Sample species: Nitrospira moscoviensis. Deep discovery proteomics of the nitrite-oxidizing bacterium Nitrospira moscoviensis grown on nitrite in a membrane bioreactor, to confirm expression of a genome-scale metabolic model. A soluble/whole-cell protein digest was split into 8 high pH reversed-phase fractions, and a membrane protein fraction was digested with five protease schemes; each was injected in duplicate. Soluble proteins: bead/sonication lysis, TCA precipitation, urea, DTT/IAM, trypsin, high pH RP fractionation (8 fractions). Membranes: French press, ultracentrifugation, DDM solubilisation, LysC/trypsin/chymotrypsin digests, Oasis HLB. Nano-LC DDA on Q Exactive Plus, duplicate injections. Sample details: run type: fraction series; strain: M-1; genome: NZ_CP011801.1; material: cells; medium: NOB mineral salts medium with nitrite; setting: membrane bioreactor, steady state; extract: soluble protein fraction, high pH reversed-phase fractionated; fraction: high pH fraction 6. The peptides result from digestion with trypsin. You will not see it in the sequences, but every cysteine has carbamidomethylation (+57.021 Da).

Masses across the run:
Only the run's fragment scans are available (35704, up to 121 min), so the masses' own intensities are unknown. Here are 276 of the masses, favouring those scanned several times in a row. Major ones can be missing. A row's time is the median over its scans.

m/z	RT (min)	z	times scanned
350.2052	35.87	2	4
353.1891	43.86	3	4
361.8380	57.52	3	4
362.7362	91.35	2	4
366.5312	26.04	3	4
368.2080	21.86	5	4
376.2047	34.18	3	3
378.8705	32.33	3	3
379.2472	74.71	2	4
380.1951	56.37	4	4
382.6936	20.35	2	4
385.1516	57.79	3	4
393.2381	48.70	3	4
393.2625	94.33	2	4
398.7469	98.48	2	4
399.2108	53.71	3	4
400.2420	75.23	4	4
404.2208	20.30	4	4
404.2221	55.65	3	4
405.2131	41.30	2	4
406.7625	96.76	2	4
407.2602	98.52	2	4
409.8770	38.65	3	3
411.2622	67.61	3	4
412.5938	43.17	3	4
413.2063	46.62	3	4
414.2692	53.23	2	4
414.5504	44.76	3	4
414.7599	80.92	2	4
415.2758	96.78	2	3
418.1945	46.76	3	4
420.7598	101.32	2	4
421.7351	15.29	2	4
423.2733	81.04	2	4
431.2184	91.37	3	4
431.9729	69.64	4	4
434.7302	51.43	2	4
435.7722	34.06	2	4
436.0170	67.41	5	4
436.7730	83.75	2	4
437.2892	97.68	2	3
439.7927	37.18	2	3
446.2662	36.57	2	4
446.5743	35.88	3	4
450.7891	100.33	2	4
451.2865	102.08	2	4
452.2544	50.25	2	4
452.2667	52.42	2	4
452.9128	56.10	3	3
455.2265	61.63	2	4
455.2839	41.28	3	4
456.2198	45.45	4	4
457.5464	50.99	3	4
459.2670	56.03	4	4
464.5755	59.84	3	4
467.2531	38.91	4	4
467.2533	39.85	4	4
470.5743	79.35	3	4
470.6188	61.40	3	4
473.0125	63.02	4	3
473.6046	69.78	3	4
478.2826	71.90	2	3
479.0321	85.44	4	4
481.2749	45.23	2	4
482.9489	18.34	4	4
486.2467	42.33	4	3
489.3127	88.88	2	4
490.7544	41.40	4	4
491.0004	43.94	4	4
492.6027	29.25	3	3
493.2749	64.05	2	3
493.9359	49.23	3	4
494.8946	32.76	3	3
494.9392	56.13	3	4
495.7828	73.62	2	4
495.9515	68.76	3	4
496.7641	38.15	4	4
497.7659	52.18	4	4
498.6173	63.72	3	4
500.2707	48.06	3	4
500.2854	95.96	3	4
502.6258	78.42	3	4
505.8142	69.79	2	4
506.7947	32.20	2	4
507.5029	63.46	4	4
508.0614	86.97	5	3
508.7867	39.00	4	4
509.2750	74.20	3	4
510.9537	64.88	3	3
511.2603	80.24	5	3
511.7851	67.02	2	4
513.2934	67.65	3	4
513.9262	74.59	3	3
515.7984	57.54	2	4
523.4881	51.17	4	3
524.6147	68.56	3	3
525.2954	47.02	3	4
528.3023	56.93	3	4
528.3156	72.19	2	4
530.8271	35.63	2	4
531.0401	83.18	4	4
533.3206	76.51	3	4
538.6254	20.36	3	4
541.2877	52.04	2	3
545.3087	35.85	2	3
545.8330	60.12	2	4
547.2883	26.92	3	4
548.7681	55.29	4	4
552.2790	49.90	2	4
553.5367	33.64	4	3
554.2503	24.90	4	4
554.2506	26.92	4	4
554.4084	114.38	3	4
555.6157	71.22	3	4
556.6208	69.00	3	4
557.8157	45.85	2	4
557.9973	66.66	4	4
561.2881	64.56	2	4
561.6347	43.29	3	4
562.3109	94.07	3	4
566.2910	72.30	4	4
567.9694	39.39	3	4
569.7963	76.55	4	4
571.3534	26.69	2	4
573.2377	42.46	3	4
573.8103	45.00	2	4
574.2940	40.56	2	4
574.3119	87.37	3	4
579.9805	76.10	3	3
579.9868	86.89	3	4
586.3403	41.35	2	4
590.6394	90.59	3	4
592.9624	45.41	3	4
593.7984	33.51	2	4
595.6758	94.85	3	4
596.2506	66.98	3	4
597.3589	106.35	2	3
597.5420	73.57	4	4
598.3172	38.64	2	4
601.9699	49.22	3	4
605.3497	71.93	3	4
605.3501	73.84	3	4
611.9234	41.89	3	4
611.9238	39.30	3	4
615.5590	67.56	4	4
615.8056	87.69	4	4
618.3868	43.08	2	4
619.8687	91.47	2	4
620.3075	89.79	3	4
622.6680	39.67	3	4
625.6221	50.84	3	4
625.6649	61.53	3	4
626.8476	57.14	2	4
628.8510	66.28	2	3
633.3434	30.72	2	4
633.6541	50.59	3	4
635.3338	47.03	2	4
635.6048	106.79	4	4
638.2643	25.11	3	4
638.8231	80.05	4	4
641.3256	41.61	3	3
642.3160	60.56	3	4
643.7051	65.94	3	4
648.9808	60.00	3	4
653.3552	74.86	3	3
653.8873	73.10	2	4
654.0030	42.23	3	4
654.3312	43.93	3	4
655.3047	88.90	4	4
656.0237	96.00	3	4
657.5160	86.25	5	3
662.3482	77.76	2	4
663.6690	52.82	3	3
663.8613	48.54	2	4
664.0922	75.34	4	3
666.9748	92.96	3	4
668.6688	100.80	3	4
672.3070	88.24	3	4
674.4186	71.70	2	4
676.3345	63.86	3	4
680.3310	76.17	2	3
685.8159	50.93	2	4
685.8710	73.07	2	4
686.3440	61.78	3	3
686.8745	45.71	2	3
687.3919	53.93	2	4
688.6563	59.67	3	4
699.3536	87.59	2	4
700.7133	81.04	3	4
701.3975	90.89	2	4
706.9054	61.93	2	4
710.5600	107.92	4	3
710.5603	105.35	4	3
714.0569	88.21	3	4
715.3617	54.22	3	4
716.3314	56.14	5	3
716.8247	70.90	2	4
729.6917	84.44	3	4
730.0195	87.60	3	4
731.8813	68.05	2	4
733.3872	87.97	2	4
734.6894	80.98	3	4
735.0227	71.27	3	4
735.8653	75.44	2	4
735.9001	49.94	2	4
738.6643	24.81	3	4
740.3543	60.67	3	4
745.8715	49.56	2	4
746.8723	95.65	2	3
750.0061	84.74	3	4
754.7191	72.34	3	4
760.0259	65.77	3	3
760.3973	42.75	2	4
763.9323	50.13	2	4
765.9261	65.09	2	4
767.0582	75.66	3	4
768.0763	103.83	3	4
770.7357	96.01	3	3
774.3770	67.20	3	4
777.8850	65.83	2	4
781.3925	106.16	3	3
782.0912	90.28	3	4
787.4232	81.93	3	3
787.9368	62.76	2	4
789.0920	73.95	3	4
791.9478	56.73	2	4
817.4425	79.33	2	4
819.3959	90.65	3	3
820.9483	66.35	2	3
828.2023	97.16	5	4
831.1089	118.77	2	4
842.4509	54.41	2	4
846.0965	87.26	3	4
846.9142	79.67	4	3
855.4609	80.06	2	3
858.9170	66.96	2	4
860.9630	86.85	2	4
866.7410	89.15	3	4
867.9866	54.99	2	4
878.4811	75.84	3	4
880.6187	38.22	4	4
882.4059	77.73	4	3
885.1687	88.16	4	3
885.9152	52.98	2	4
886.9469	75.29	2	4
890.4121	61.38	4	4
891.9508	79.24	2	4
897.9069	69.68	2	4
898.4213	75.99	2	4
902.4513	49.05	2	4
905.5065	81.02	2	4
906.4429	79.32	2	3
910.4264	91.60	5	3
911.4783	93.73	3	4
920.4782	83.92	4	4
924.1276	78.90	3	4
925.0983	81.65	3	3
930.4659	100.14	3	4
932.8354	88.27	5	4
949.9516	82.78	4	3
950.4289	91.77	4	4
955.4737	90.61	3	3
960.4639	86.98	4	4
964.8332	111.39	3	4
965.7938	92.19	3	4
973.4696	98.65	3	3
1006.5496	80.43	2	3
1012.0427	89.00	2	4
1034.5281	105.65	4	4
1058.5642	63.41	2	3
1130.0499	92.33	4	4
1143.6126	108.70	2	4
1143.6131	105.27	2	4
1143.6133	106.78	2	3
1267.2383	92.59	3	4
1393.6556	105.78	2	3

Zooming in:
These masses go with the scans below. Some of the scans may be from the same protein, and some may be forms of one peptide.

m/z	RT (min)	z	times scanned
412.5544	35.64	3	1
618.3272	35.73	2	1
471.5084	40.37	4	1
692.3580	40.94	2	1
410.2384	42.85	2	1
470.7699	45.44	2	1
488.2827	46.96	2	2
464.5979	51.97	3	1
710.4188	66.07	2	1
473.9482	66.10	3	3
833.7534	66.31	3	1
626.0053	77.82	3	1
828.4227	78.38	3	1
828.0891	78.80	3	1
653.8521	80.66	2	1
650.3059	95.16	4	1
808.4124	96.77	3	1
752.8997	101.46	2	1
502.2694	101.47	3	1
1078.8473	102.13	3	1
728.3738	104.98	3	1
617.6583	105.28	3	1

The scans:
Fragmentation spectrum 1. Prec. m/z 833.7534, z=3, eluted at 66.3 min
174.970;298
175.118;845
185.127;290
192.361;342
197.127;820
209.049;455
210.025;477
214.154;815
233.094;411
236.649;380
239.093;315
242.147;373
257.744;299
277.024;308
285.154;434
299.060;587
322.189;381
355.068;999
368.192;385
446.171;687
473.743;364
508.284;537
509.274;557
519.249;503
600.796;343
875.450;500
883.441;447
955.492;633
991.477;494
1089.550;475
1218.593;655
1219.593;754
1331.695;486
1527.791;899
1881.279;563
Peak identities:
175.118: y1
214.154: a2
242.147: b2
285.154: internal LGN
446.171: internal PSNM(ox)
508.284: b5-18
509.274: b5-17
519.249: y4
600.796: y10-18(2+)
875.450: y7
1089.550: y9
1218.593: y10
1219.593: y10+i
1331.695: y11
1527.791: y13
Suggested sequence: QLGNLPSNM(ox)PVIEVDLKDNTER via the M+1 peak
Confidence: fairly high, 85%
Other contenders: none in contention
Protein: Uncharacterized protein (NITMOv2_2938, A0A0K2GEG3)

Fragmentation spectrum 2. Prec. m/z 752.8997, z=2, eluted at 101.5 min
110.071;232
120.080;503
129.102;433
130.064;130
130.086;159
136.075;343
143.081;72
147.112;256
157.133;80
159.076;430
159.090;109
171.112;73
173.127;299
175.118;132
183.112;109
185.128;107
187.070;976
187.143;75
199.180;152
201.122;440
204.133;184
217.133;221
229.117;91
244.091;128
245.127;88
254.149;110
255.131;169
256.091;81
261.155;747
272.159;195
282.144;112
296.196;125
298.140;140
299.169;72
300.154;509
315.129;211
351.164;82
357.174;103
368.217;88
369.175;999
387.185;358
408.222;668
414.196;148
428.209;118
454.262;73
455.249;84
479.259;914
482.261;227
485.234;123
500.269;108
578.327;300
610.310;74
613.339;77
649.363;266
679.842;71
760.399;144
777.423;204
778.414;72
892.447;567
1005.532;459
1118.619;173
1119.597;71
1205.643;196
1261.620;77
Peak identities:
120.080: imm. F
129.102: y1-18
130.086: y1-17
147.112: y1
157.133: internal AL-28
159.076: a2
171.112: internal AV
173.127: internal LS-28
183.112: internal LS-18
185.128: internal AL
187.070: b2
201.122: internal LS
204.133: y2
229.117: internal LD
244.091: internal DQ
261.155: y3
272.159: a3
282.144: b3-18
299.169: internal QAV
300.154: b3
315.129: internal DQA
357.174: internal LDQ
369.175: b4-18
387.185: b4
408.222: y4
414.196: internal DQAV
428.209: internal LDQA
479.259: y5
482.261: b5-18
500.269: b5
578.327: y6
649.363: y7
760.399: y8-17
777.423: y8
892.447: y9
1005.532: y10
1118.619: y11
1205.643: y12
Suggested sequence: DALSLLDQAVAFGGK
Confidence: high, 99%
Other contenders: none in contention
Protein: DNA polymerase III subunit gamma/tau (dnaX, A0A0K2G706)

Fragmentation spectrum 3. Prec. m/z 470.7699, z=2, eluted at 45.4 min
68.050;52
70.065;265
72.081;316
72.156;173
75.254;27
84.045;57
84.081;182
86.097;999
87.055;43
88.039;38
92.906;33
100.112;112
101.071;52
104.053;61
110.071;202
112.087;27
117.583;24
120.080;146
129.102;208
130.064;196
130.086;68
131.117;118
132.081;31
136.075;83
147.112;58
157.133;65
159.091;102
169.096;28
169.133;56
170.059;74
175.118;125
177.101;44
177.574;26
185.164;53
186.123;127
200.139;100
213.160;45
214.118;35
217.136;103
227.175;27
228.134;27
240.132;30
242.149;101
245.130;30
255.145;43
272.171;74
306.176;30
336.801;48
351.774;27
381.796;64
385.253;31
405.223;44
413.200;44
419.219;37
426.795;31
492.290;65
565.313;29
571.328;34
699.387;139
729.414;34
Peak identities:
70.065: imm. P
84.045: imm. Q-17
86.097: imm. L/I
101.071: imm. Q
112.087: imm. R-17
159.091: imm. W
175.118: y1
242.149: b2
255.145: y2-17
272.171: y2
385.253: y3
571.328: y4
699.387: y6
Suggested sequence: IQGAWLPR
Confidence: high, 99%
Other contenders: none in contention
Protein: tRNA-specific 2-thiouridylase MnmA (mnmA, A0A0K2G703)

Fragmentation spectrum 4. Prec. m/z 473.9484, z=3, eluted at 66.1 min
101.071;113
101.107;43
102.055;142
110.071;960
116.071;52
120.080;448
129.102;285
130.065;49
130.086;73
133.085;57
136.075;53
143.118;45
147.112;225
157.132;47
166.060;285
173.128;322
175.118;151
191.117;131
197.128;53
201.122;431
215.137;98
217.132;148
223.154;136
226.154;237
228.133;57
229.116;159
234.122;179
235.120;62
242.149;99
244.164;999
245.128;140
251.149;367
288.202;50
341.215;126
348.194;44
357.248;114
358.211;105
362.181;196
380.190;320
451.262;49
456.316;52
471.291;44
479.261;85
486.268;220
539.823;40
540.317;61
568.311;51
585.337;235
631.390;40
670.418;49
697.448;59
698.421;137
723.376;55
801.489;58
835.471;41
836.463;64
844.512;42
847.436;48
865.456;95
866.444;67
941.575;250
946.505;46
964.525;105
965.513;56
Peak identities:
101.071: imm. Q
101.107: imm. K
102.055: imm. E
110.071: imm. H
120.080: imm. F
129.102: y1-18
130.086: y1-17
147.112: y1
201.122: a2
217.132: internal PF-28
223.154: internal IH-28
226.154: y2-18
228.133: internal QV
229.116: b2
242.149: internal LQ
244.164: y2
245.128: internal PF
251.149: internal IH
341.215: internal LQV
357.248: y3
358.211: internal PFL
362.181: internal EIH-18
380.190: internal EIH
451.262: a4
456.316: y4
471.291: y8(2+)
479.261: b4
486.268: internal PFLQ
539.823: y9(2+)
585.337: internal PFLQV
697.448: y6
698.421: internal PFLQVL
723.376: b6
836.463: b7
844.512: y7
941.575: y8
946.505: b8-18
964.525: b8
Suggested sequence: VEIHPFLQVLPK
Confidence: high, 99%
Other contenders: none in contention
Protein: YciI-like protein (NITMOv2_0817, A0A0K2G9H3)

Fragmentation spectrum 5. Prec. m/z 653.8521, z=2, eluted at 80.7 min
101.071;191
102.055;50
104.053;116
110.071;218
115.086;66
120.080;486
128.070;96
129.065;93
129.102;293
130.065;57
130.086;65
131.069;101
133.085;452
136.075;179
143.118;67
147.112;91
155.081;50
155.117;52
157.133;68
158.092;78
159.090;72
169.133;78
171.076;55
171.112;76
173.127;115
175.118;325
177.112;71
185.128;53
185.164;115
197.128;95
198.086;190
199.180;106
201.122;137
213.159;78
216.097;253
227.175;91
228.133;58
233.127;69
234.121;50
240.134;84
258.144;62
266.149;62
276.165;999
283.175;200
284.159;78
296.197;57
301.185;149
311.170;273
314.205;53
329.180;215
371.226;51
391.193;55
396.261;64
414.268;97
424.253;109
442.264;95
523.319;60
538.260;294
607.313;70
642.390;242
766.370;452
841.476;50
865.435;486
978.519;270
Peak identities:
101.071: a2
120.080: imm. F
129.065: b2
158.092: y1-17
173.127: internal SL-28
175.118: y1
185.164: internal LV-28
198.086: b3-18
199.180: internal LL-28
201.122: internal SL
213.159: internal LV
216.097: b3
227.175: internal LL
240.134: internal GSL-18
258.144: internal GSL
276.165: y2
296.197: internal SLL-18
301.185: a4
311.170: b4-18
314.205: internal SLL
329.180: b4
371.226: internal GSLL
391.193: y3
414.268: a5
424.253: b5-18
442.264: b5
523.319: b6-18
538.260: y4
766.370: y6
865.435: y7
978.519: y8
Suggested sequence: AGSLLVLDFDTR
Confidence: high, 99%
Other contenders: none in contention
Protein: YciI-like protein (NITMOv2_0817, A0A0K2G9H3)

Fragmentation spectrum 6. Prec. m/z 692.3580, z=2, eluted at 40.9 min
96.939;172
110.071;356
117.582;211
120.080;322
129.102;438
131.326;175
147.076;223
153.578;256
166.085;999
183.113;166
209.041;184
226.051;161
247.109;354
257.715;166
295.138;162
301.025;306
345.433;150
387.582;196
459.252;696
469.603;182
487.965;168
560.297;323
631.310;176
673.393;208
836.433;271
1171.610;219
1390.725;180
Peak identities:
129.102: y1-18
183.113: b2-64
247.109: b2
459.252: y4
560.297: y5
673.393: y6
Suggested sequence: VM(ox)TSIYLTPSQK
Confidence: fairly high, 90%
Other contenders: none in contention
Protein: Ribbon-helix-helix protein CopG domain-containing protein (NITMOv2_1933, A0A0K2GCN0)

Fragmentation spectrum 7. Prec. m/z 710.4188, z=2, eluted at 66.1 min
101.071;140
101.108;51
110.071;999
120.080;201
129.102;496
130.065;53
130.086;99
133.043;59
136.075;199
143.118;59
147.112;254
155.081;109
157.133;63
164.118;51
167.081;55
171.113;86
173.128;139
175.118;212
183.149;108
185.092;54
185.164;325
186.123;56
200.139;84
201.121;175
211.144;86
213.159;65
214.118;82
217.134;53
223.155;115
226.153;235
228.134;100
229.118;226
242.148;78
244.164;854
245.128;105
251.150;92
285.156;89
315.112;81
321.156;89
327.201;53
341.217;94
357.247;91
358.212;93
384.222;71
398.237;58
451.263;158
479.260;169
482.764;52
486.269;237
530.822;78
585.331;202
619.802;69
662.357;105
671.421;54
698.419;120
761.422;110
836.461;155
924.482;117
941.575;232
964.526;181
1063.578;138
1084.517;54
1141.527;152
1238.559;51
Same neutral mass as scan 4, at another charge and at about the same time. Shared peaks include scan 4's b2, b4, b7, b8, y1, y2, y3 and y8.
Peak identities:
101.071: imm. Q
101.108: imm. K
110.071: imm. H
120.080: imm. F
129.102: y1-18
130.086: y1-17
147.112: y1
183.149: internal LP-28
185.164: internal VL-28
200.139: internal QV-28
201.121: a2
211.144: internal LP
213.159: internal VL
217.134: internal PF-28
223.155: internal IH-28
226.153: y2-18
228.134: internal QV
229.118: b2
242.148: internal LQ
244.164: y2
245.128: internal PF
251.150: internal IH
341.217: internal LQV
357.247: y3
358.212: internal PFL
451.263: a4
479.260: b4
482.764: b8(2+)
486.269: internal PFLQ
698.419: internal PFLQVL
836.461: b7
941.575: y8
964.526: b8
1063.578: b9
Suggested sequence: VEIHPFLQVLPK
Confidence: high, 99%
Other contenders: none in contention
Protein: YciI-like protein (NITMOv2_0817, A0A0K2G9H3)

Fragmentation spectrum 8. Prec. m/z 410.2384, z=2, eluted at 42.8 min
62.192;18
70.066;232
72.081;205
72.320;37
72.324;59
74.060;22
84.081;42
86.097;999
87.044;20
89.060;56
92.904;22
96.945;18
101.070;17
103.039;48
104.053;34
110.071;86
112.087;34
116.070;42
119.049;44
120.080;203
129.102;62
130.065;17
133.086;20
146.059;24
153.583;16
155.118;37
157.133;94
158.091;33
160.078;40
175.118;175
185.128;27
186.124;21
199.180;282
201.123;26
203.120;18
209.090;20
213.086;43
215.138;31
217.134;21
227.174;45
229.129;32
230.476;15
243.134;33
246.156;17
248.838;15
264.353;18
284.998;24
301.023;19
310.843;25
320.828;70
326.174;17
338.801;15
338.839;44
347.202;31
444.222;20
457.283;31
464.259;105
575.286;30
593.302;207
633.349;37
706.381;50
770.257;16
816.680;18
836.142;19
Peak identities:
86.097: imm. L/I
112.087: imm. R-17
120.080: imm. F
158.091: y1-17
175.118: y1
199.180: a2
215.138: internal LE-28
227.174: b2
229.129: y2-17
243.134: internal LE
246.156: y2
464.259: y4
575.286: y5-18
593.302: y5
706.381: y6
Suggested sequence: LLEAFAR
Confidence: high, 99%
Other contenders: none in contention
Protein: Carbamoyltransferase (NITMOv2_3683, A0A0K2GGI8)

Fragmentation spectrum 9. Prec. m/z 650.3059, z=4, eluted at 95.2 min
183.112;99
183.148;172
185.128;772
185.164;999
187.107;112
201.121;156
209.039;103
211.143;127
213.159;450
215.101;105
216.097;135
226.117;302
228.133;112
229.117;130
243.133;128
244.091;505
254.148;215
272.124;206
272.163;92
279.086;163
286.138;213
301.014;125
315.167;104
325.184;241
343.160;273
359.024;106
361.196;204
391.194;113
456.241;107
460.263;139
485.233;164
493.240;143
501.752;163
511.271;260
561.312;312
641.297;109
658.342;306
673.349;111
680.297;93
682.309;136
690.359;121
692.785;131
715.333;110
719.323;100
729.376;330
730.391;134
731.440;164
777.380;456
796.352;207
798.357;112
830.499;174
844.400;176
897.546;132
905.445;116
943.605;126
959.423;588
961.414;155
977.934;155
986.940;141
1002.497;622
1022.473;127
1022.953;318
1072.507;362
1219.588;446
Peak identities: no ion series assigned
Suggested sequence: unassigned

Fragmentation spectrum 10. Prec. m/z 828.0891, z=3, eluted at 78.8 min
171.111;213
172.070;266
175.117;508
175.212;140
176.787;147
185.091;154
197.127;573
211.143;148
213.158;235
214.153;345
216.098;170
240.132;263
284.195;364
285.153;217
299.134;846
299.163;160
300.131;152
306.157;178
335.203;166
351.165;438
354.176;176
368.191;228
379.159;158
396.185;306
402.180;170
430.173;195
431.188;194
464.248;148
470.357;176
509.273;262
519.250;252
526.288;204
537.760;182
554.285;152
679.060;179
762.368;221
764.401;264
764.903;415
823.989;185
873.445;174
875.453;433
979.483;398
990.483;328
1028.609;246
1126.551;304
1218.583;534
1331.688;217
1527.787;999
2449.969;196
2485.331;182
Peak identities:
175.117: y1
214.153: a2
285.153: internal LGN
299.134: internal PSN
396.185: b4-17
430.173: internal PSNM
509.273: b5-17
519.250: y4
526.288: b5
762.368: y6
764.401: y13(2+)
764.903: y13(2+)+i
875.453: y7
990.483: y8
1218.583: y10
1331.688: y11
1527.787: y13
Suggested sequence: QLGNLPSNMPVIEVDLKDNTER
Confidence: fairly high, 90%
Other contenders: none in contention
Protein: Uncharacterized protein (NITMOv2_2938, A0A0K2GEG3)

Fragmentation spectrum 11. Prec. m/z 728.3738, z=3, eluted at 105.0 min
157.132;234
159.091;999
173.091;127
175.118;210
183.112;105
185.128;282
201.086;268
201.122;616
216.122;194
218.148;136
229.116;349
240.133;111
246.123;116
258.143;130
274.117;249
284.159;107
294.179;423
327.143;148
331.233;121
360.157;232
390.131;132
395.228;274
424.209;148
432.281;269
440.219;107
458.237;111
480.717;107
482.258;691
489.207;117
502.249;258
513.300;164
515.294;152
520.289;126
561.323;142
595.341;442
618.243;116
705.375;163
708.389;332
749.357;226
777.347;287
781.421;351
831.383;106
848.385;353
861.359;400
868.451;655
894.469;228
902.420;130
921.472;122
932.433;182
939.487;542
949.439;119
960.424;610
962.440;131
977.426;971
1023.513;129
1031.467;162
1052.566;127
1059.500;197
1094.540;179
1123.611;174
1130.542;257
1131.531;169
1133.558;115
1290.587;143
Peak identities:
157.132: internal AL-28
159.091: imm. W
185.128: internal AL
201.122: a2
229.116: b2
240.133: internal EK-18
246.123: internal SW-28
258.143: internal EK
274.117: internal SW
294.179: y2
360.157: b3
390.131: internal MEE
395.228: y3
458.237: internal LASW
480.717: b8(2+)
482.258: y4
595.341: y5
618.243: b5
781.421: y6
861.359: b7
868.451: y7
921.472: y8-18
932.433: a8
939.487: y8
960.424: b8
1052.566: y9
1059.500: b9
1123.611: y10
1130.542: b10
Suggested sequence: DLMEEKDVVALASWLSTFK via the M+1 peak
Confidence: high, 99%
Other contenders: none in contention
Protein: Putative Monoheme cytochrome c (NITMOv2_0733, A0A0K2G8I5)

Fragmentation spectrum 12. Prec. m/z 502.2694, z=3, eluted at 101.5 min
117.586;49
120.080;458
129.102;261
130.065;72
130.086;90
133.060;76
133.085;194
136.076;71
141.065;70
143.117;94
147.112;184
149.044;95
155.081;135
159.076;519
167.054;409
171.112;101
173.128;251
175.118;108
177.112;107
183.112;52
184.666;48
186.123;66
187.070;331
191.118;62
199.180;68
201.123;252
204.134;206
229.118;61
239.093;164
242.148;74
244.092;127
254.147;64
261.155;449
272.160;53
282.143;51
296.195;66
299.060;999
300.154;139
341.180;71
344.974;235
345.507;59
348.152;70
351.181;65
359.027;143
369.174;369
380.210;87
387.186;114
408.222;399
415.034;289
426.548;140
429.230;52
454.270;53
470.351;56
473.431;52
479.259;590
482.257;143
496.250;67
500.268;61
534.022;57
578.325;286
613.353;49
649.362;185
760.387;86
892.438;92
Same neutral mass as scan 2, in a different charge state and at about the same time. Shared peaks include that scan's y1, y2, y3, y4, y5, y6, y7 and y9.
Peak identities:
120.080: imm. F
129.102: y1-18
130.086: y1-17
143.117: internal AV-28
147.112: y1
159.076: a2
171.112: internal AV
173.128: internal LS-28
183.112: internal LS-18
186.123: y2-18
187.070: b2
201.123: internal LS
204.134: y2
229.118: internal LD
242.148: internal AVA
244.092: internal DQ
261.155: y3
272.160: a3
282.143: b3-18
300.154: b3
369.174: b4-18
387.186: b4
408.222: y4
429.230: internal SLLD
479.259: y5
482.257: b5-18
500.268: b5
578.325: y6
613.353: b6
649.362: y7
760.387: y8-17
892.438: y9
Suggested sequence: DALSLLDQAVAFGGK
Confidence: high, 99%
Other contenders: none in contention
Protein: DNA polymerase III subunit gamma/tau (dnaX, A0A0K2G706)

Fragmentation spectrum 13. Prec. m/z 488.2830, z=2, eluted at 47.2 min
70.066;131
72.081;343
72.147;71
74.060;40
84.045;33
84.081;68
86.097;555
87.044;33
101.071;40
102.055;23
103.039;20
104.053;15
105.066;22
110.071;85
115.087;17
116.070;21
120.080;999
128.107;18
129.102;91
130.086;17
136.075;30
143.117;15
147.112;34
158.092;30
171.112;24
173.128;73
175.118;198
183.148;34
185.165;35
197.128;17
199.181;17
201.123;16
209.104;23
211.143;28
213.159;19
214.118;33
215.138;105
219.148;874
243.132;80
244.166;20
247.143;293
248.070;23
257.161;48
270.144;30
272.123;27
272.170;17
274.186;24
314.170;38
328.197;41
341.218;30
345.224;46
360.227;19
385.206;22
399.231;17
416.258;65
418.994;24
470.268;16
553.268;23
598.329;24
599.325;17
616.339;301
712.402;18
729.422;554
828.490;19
Peak identities:
72.081: imm. V
84.045: imm. E-18
86.097: imm. L/I
102.055: imm. E
120.080: imm. F
143.117: internal AV-28
158.092: y1-17
171.112: internal AV
175.118: y1
185.165: internal VL-28
213.159: internal VL
214.118: internal AAA
215.138: internal LE-28
219.148: a2
243.132: internal LE
247.143: b2
257.161: y2-17
272.123: internal EAA
274.186: y2
314.170: internal LEA
328.197: y3-17
345.224: y3
360.227: b3
385.206: internal LEAA
399.231: y4-17
416.258: y4
470.268: y5-17
598.329: y6-18
616.339: y6
712.402: y7-17
729.422: y7
828.490: y8
Suggested sequence: FVLEAAAVR
Confidence: high, 99%
Other contenders: none in contention
Protein: DNA polymerase III subunit gamma/tau (dnaX, A0A0K2G706)

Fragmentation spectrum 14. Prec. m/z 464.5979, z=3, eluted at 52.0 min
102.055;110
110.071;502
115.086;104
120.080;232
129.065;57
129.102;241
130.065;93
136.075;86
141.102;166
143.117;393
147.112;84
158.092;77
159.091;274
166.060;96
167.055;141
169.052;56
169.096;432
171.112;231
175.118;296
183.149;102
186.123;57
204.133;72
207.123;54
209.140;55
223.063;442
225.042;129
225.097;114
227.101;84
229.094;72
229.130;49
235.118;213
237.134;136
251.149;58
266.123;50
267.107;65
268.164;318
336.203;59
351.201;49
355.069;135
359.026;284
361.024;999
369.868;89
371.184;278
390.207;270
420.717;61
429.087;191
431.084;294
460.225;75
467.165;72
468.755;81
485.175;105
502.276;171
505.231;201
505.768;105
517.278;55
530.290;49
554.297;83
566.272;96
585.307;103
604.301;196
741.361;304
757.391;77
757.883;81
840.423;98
Peak identities:
110.071: imm. H
143.117: a2
158.092: y1-17
171.112: b2
175.118: y1
229.130: y2-17
268.164: internal PAV
336.203: internal VVH
369.868: y11(3+)
371.184: y7(2+)
390.207: y4
420.717: y8(2+)
505.231: y5
505.768: y10(2+)
554.297: y11(2+)
604.301: y6
741.361: y7
840.423: y8
Suggested sequence: GLIPAVVHVDGSAR via the M+1 peak
Confidence: high, 99%
Other contenders: none in contention
Protein: Carbamoyltransferase (NITMOv2_3683, A0A0K2GGI8)

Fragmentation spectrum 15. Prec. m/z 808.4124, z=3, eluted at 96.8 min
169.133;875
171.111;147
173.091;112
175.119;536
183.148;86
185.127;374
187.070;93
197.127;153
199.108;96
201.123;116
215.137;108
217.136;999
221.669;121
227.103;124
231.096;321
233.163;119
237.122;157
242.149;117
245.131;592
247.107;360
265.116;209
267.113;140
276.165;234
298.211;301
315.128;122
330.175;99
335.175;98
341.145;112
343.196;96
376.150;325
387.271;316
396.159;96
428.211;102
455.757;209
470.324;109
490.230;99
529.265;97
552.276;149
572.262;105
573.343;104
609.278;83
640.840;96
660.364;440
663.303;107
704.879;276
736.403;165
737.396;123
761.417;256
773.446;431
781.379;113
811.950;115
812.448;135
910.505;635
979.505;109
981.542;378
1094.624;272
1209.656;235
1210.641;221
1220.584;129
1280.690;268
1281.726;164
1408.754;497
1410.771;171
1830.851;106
Peak identities:
171.111: internal LG
175.119: y1
185.127: internal LA
187.070: internal AD
197.127: internal TL-18
201.123: internal IS
215.137: internal TL
217.136: a2
231.096: internal TE
237.122: internal YT-28
242.149: internal LGA
245.131: b2
247.107: internal YT-18
265.116: internal YT
315.128: internal GAAD
343.196: internal TLGA
387.271: y3
396.159: internal MYT
455.757: y8(2+)
640.840: y12(2+)
660.364: y6
704.879: y14(2+)
761.417: y15(2+)
773.446: y7
811.950: y16(2+)
812.448: y16(2+)+i
910.505: y8
981.542: y9
1094.624: y10
1209.656: y11
1280.690: y12
1408.754: y14
Suggested sequence: IMYTEYTLGAADLAHISADVIR
Confidence: high, 99%
Other contenders: none in contention
Protein: Chemotaxis methyl-accepting receptor HlyB-like 4HB MCP domain-containing protein (NITMOv2_4295, A0A0K2GJ58)

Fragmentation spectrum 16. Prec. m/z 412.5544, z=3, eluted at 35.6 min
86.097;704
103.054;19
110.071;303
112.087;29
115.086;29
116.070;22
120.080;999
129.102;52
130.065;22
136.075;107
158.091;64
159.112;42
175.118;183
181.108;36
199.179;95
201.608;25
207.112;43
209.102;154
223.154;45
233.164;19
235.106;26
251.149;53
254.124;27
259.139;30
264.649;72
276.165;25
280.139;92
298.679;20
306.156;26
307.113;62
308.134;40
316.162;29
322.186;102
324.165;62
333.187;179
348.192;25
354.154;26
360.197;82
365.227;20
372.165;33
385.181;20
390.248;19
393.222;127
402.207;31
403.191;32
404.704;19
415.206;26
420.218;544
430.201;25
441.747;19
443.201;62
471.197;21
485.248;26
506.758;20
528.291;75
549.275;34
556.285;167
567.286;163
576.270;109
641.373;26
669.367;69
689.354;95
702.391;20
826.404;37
Peak identities:
86.097: imm. L/I
110.071: imm. H
112.087: imm. R-17
120.080: imm. F
136.075: imm. Y
158.091: y1-17
175.118: y1
181.108: internal AH-28
201.608: y4-18(2+)
207.112: internal AY-28
209.102: internal AH
235.106: internal AY
259.139: y2-17
276.165: y2
280.139: internal AHA
316.162: y3-17
322.186: b3
333.187: y3
348.192: internal AYL
365.227: a4
372.165: internal HAY
393.222: b4
402.207: y4-18
403.191: y4-17
420.218: y4
443.201: internal AHAY
485.248: internal HAYL
528.291: a5
549.275: y5-18
556.285: b5
567.286: y5
641.373: a6
669.367: b6
826.404: y7-17
Suggested sequence: IAHAYLFSGTR
Confidence: high, 99%
Other contenders: none in contention
Protein: DNA polymerase III subunit gamma/tau (dnaX, A0A0K2G706)

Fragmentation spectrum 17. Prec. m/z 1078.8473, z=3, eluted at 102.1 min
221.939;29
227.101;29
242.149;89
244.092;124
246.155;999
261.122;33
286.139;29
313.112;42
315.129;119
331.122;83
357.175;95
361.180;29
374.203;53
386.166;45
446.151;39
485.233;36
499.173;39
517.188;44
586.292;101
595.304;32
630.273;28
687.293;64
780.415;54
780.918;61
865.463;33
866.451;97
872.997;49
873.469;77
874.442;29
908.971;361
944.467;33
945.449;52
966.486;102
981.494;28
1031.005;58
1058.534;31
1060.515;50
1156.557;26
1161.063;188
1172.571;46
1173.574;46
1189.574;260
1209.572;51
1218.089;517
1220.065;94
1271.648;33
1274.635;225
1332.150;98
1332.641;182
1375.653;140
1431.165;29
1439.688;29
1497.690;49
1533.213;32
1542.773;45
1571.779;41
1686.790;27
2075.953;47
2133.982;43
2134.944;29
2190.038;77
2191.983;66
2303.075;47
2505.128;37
Peak identities:
242.149: b3
244.092: internal DQ
246.155: y2
261.122: internal PY
286.139: internal VAD
313.112: internal DQS-18
315.129: internal ADQ
331.122: internal DQS
357.175: b4
361.180: y3
446.151: internal DQSD
485.233: b5
586.292: y5
595.304: y10(2+)
687.293: b7
780.415: y14(2+)
780.918: y14(2+)+i
908.971: y16(2+)
944.467: y8-18
945.449: y8-17
966.486: y17(2+)
1031.005: y18(2+)
1058.534: y9-17
1161.063: y20(2+)
1172.571: y10-17
1173.574: y10-17+i
1189.574: y21(2+)
1209.572: y22-17(2+)
1218.089: y22(2+)
1271.648: y11-17
1274.635: y23(2+)
1332.150: y24(2+)
1332.641: y24(2+)+i
1375.653: y25(2+)
1431.165: y26-17(2+)
1439.688: y26(2+)
Suggested sequence: AVADQSDLGGPYEDAWSALVNLGYRPQDAR
Confidence: high, 99%
Other contenders: none in contention
Protein: Holliday junction branch migration complex subunit RuvA (ruvA, A0A0K2G854)

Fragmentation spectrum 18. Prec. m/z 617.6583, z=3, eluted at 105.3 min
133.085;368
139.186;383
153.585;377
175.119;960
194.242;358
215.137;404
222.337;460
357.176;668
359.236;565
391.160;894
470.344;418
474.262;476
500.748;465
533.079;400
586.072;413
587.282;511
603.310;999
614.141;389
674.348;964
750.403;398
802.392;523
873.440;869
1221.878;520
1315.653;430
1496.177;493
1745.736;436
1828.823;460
Peak identities:
175.119: y1
215.137: internal LT
357.176: internal QDL
359.236: y3
391.160: b3
474.262: y4
603.310: y5
674.348: y6
802.392: y7
873.440: y8
Suggested sequence: FQDLLTIFAQAEDALR
Confidence: high, 99%
Other contenders: none in contention
Protein: DNA polymerase III subunit gamma/tau (dnaX, A0A0K2G706)

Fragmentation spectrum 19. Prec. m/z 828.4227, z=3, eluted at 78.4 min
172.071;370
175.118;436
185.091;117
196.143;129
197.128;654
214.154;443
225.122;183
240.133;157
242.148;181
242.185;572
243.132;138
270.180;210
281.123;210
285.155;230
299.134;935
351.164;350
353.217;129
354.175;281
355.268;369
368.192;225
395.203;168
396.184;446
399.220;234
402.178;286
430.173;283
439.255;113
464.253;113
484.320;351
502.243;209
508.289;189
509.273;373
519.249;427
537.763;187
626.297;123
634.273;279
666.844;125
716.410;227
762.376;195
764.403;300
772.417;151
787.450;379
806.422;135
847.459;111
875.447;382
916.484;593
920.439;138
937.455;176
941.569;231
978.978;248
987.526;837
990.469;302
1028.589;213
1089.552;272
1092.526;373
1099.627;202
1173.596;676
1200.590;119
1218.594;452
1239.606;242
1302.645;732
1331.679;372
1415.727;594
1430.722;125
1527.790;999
Peak identities:
175.118: y1
214.154: a2
225.122: b2-17
242.148: b2
281.123: internal PSN-18
285.155: internal LGN
299.134: internal PSN
395.203: b4-18
396.184: b4-17
430.173: internal PSNM
439.255: internal PVIE
508.289: b5-18
509.273: b5-17
519.249: y4
626.297: internal PSNMPV
634.273: y5
762.376: y6
764.403: y13(2+)
806.422: b8-18
875.447: y7
916.484: b17-17(2+)
937.455: b9-18
978.978: y17(2+)
990.469: y8
1089.552: y9
1092.526: y19(2+)
1200.590: y10-18
1218.594: y10
1331.679: y11
1430.722: y12
1527.790: y13
Suggested sequence: QLGNLPSNMPVIEVDLKDNTER via the M+1 peak
Confidence: high, 99%
Other contenders: none in contention
Protein: Uncharacterized protein (NITMOv2_2938, A0A0K2GEG3)

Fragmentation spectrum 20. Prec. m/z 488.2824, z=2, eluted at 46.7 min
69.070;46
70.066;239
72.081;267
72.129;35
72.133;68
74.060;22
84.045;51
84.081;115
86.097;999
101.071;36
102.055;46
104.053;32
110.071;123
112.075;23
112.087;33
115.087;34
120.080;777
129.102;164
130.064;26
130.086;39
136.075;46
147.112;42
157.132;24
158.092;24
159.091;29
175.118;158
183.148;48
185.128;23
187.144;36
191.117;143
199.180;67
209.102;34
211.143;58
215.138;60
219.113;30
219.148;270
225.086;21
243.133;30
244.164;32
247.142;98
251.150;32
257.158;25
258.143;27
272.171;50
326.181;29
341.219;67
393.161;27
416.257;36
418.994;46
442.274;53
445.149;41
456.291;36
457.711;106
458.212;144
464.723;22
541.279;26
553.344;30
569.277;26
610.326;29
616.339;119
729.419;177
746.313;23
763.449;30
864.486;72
The same precursor as scan 13 and at about the same time. Shared peaks include that scan's b2, y1, y4, y6 and y7.
Peak identities:
72.081: imm. V
84.045: imm. E-18
86.097: imm. L/I
102.055: imm. E
112.087: imm. R-17
120.080: imm. F
158.092: y1-17
175.118: y1
215.138: internal LE-28
219.148: a2
243.133: internal LE
247.142: b2
257.158: y2-17
416.257: y4
616.339: y6
729.419: y7
Suggested sequence: FVLEAAAVR
Confidence: high, 99%
Other contenders: none in contention
Protein: DNA polymerase III subunit gamma/tau (dnaX, A0A0K2G706)

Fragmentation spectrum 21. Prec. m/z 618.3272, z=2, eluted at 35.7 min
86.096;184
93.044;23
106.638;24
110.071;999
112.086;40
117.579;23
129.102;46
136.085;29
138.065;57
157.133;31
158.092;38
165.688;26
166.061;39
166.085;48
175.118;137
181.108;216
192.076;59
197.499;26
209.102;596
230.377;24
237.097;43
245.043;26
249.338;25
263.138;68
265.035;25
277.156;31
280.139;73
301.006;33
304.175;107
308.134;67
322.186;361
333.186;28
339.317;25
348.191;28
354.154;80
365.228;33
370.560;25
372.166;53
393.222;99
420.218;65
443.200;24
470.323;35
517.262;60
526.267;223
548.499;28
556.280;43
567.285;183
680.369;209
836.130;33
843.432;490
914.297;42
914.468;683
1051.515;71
The same neutral mass as scan 16, in a different charge state and at about the same time. Recurring here: scan 16's b3, b4, b5, y1, y3, y4 and y5.
Peak identities:
86.096: imm. L/I
110.071: imm. H
112.086: imm. R-17
157.133: a2
158.092: y1-17
175.118: y1
181.108: internal AH-28
209.102: internal AH
277.156: internal YL
280.139: internal AHA
304.175: b3-18
322.186: b3
333.186: y3
348.191: internal AYL
365.228: a4
372.166: internal HAY
393.222: b4
420.218: y4
443.200: internal AHAY
517.262: y9-18(2+)
526.267: y9(2+)
556.280: b5
567.285: y5
680.369: y6
843.432: y7
914.468: y8
Suggested sequence: IAHAYLFSGTR
Confidence: high, 99%
Other contenders: none in contention
Protein: DNA polymerase III subunit gamma/tau (dnaX, A0A0K2G706)

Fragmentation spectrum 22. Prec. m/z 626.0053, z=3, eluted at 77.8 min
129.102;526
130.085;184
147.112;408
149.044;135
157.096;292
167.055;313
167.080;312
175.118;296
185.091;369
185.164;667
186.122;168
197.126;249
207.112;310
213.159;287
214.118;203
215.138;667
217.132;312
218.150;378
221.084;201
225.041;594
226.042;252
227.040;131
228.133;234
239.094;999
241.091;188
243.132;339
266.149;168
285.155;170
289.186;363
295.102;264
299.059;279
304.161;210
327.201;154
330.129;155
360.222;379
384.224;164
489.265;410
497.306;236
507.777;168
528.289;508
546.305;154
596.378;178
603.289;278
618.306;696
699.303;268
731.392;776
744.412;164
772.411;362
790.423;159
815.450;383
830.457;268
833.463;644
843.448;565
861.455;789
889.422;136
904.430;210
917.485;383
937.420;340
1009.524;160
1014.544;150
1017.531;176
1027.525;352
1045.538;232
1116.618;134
Peak identities:
129.102: y1-18
130.085: y1-17
147.112: y1
157.096: internal PS-28
167.080: internal PS-18
185.091: internal PS
185.164: internal VL-28
213.159: internal VL
214.118: internal AAA
215.138: a2
218.150: y2
243.132: b2
289.186: y3
330.129: internal EEA
360.222: y4
489.265: y5
507.777: y10(2+)
528.289: b4-18
546.305: b4
618.306: y6
731.392: y7
772.411: b6-18
790.423: b6
830.457: y8
833.463: a7
843.448: b7-18
861.455: b7
917.485: y9
1014.544: y10
1027.525: b9-18
1045.538: b9
Suggested sequence: ELFRPFAPSVLEEAAAK via the M+1 peak
Confidence: high, 99%
Other contenders: none in contention
Protein: Carbamoyltransferase (NITMOv2_3683, A0A0K2GGI8)

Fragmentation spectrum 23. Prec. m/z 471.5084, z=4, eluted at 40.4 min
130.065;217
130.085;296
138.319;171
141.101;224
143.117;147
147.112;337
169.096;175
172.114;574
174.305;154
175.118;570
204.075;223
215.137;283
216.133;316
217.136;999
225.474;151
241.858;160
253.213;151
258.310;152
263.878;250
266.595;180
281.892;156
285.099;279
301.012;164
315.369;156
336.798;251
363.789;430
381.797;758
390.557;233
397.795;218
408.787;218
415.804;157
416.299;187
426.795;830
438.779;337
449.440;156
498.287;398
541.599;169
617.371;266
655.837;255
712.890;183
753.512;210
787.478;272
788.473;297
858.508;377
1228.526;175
Peak identities:
175.118: y1
217.136: a2
416.299: y3
498.287: y9(2+)
617.371: y5
655.837: y12(2+)
787.478: y7
858.508: y8
Suggested sequence: MISKLDEAHAAVNSLKR
Confidence: fairly high, 90%
Other contenders: none in contention
Protein: Ribbon-helix-helix protein CopG domain-containing protein (NITMOv2_1933, A0A0K2GCN0)

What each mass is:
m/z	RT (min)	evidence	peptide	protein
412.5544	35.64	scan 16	IAHAYLFSGTR	dnaX
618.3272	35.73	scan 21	IAHAYLFSGTR	dnaX
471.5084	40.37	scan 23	MISKLDEAHAAVNSLKR	Ribbon-helix-helix protein CopG domain-containing protein (A0A0K2GCN0)
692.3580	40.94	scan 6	VM(ox)TSIYLTPSQK	Ribbon-helix-helix protein CopG domain-containing protein (A0A0K2GCN0)
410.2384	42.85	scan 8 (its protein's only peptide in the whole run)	LLEAFAR	Carbamoyltransferase (A0A0K2GGI8) (rests on one peptide)
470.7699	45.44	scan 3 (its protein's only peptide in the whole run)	IQGAWLPR	mnmA (rests on one peptide)
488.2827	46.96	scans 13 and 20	FVLEAAAVR	dnaX
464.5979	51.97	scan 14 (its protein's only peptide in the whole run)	GLIPAVVHVDGSAR via the M+1 peak	Carbamoyltransferase (A0A0K2GGI8) (rests on one peptide)
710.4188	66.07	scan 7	VEIHPFLQVLPK	YciI-like protein (A0A0K2G9H3)
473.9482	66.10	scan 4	VEIHPFLQVLPK	YciI-like protein (A0A0K2G9H3)
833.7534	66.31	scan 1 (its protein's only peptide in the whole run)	QLGNLPSNM(ox)PVIEVDLKDNTER via the M+1 peak	Uncharacterized protein (A0A0K2GEG3) (rests on one peptide)
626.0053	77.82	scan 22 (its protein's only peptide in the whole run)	ELFRPFAPSVLEEAAAK via the M+1 peak	Carbamoyltransferase (A0A0K2GGI8) (rests on one peptide)
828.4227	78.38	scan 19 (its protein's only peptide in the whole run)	QLGNLPSNMPVIEVDLKDNTER via the M+1 peak	Uncharacterized protein (A0A0K2GEG3) (rests on one peptide)
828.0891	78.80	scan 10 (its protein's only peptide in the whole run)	QLGNLPSNMPVIEVDLKDNTER	Uncharacterized protein (A0A0K2GEG3) (rests on one peptide)
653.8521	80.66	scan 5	AGSLLVLDFDTR	YciI-like protein (A0A0K2G9H3)
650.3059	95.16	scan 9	unknown	-
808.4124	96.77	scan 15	IMYTEYTLGAADLAHISADVIR	Chemotaxis methyl-accepting receptor HlyB-like 4HB MCP domain-containing protein (A0A0K2GJ58)
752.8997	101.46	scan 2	DALSLLDQAVAFGGK	dnaX
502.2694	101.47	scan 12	DALSLLDQAVAFGGK	dnaX
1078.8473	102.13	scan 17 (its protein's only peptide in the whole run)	AVADQSDLGGPYEDAWSALVNLGYRPQDAR	ruvA (rests on one peptide)
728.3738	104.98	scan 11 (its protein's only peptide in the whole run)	DLMEEKDVVALASWLSTFK via the M+1 peak	Putative Monoheme cytochrome c (A0A0K2G8I5) (rests on one peptide)
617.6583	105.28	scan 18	FQDLLTIFAQAEDALR	dnaX

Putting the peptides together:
- Scans 2, 12, 13, 16, 18, 20 and 21: 4 peptides of DNA polymerase III subunit gamma/tau (dnaX, A0A0K2G706). These scans cover residues 37-47, 216-230, 329-344 and 351-359 of its 592 residues.
- Scans 4, 5 and 7: 2 peptides of YciI-like protein (NITMOv2_0817, A0A0K2G9H3). These scans cover residues 47-58 and 79-90 of its 92 residues.
- Scans 6 and 23: 2 peptides of Ribbon-helix-helix protein CopG domain-containing protein (NITMOv2_1933, A0A0K2GCN0). These scans cover residues 5-16 and 66-82 of its 89 residues.
- Scans 8, 14 and 22: 3 peptides of Carbamoyltransferase (NITMOv2_3683, A0A0K2GGI8). These scans cover residues 448-464, 487-500 and 515-521 of its 575 residues.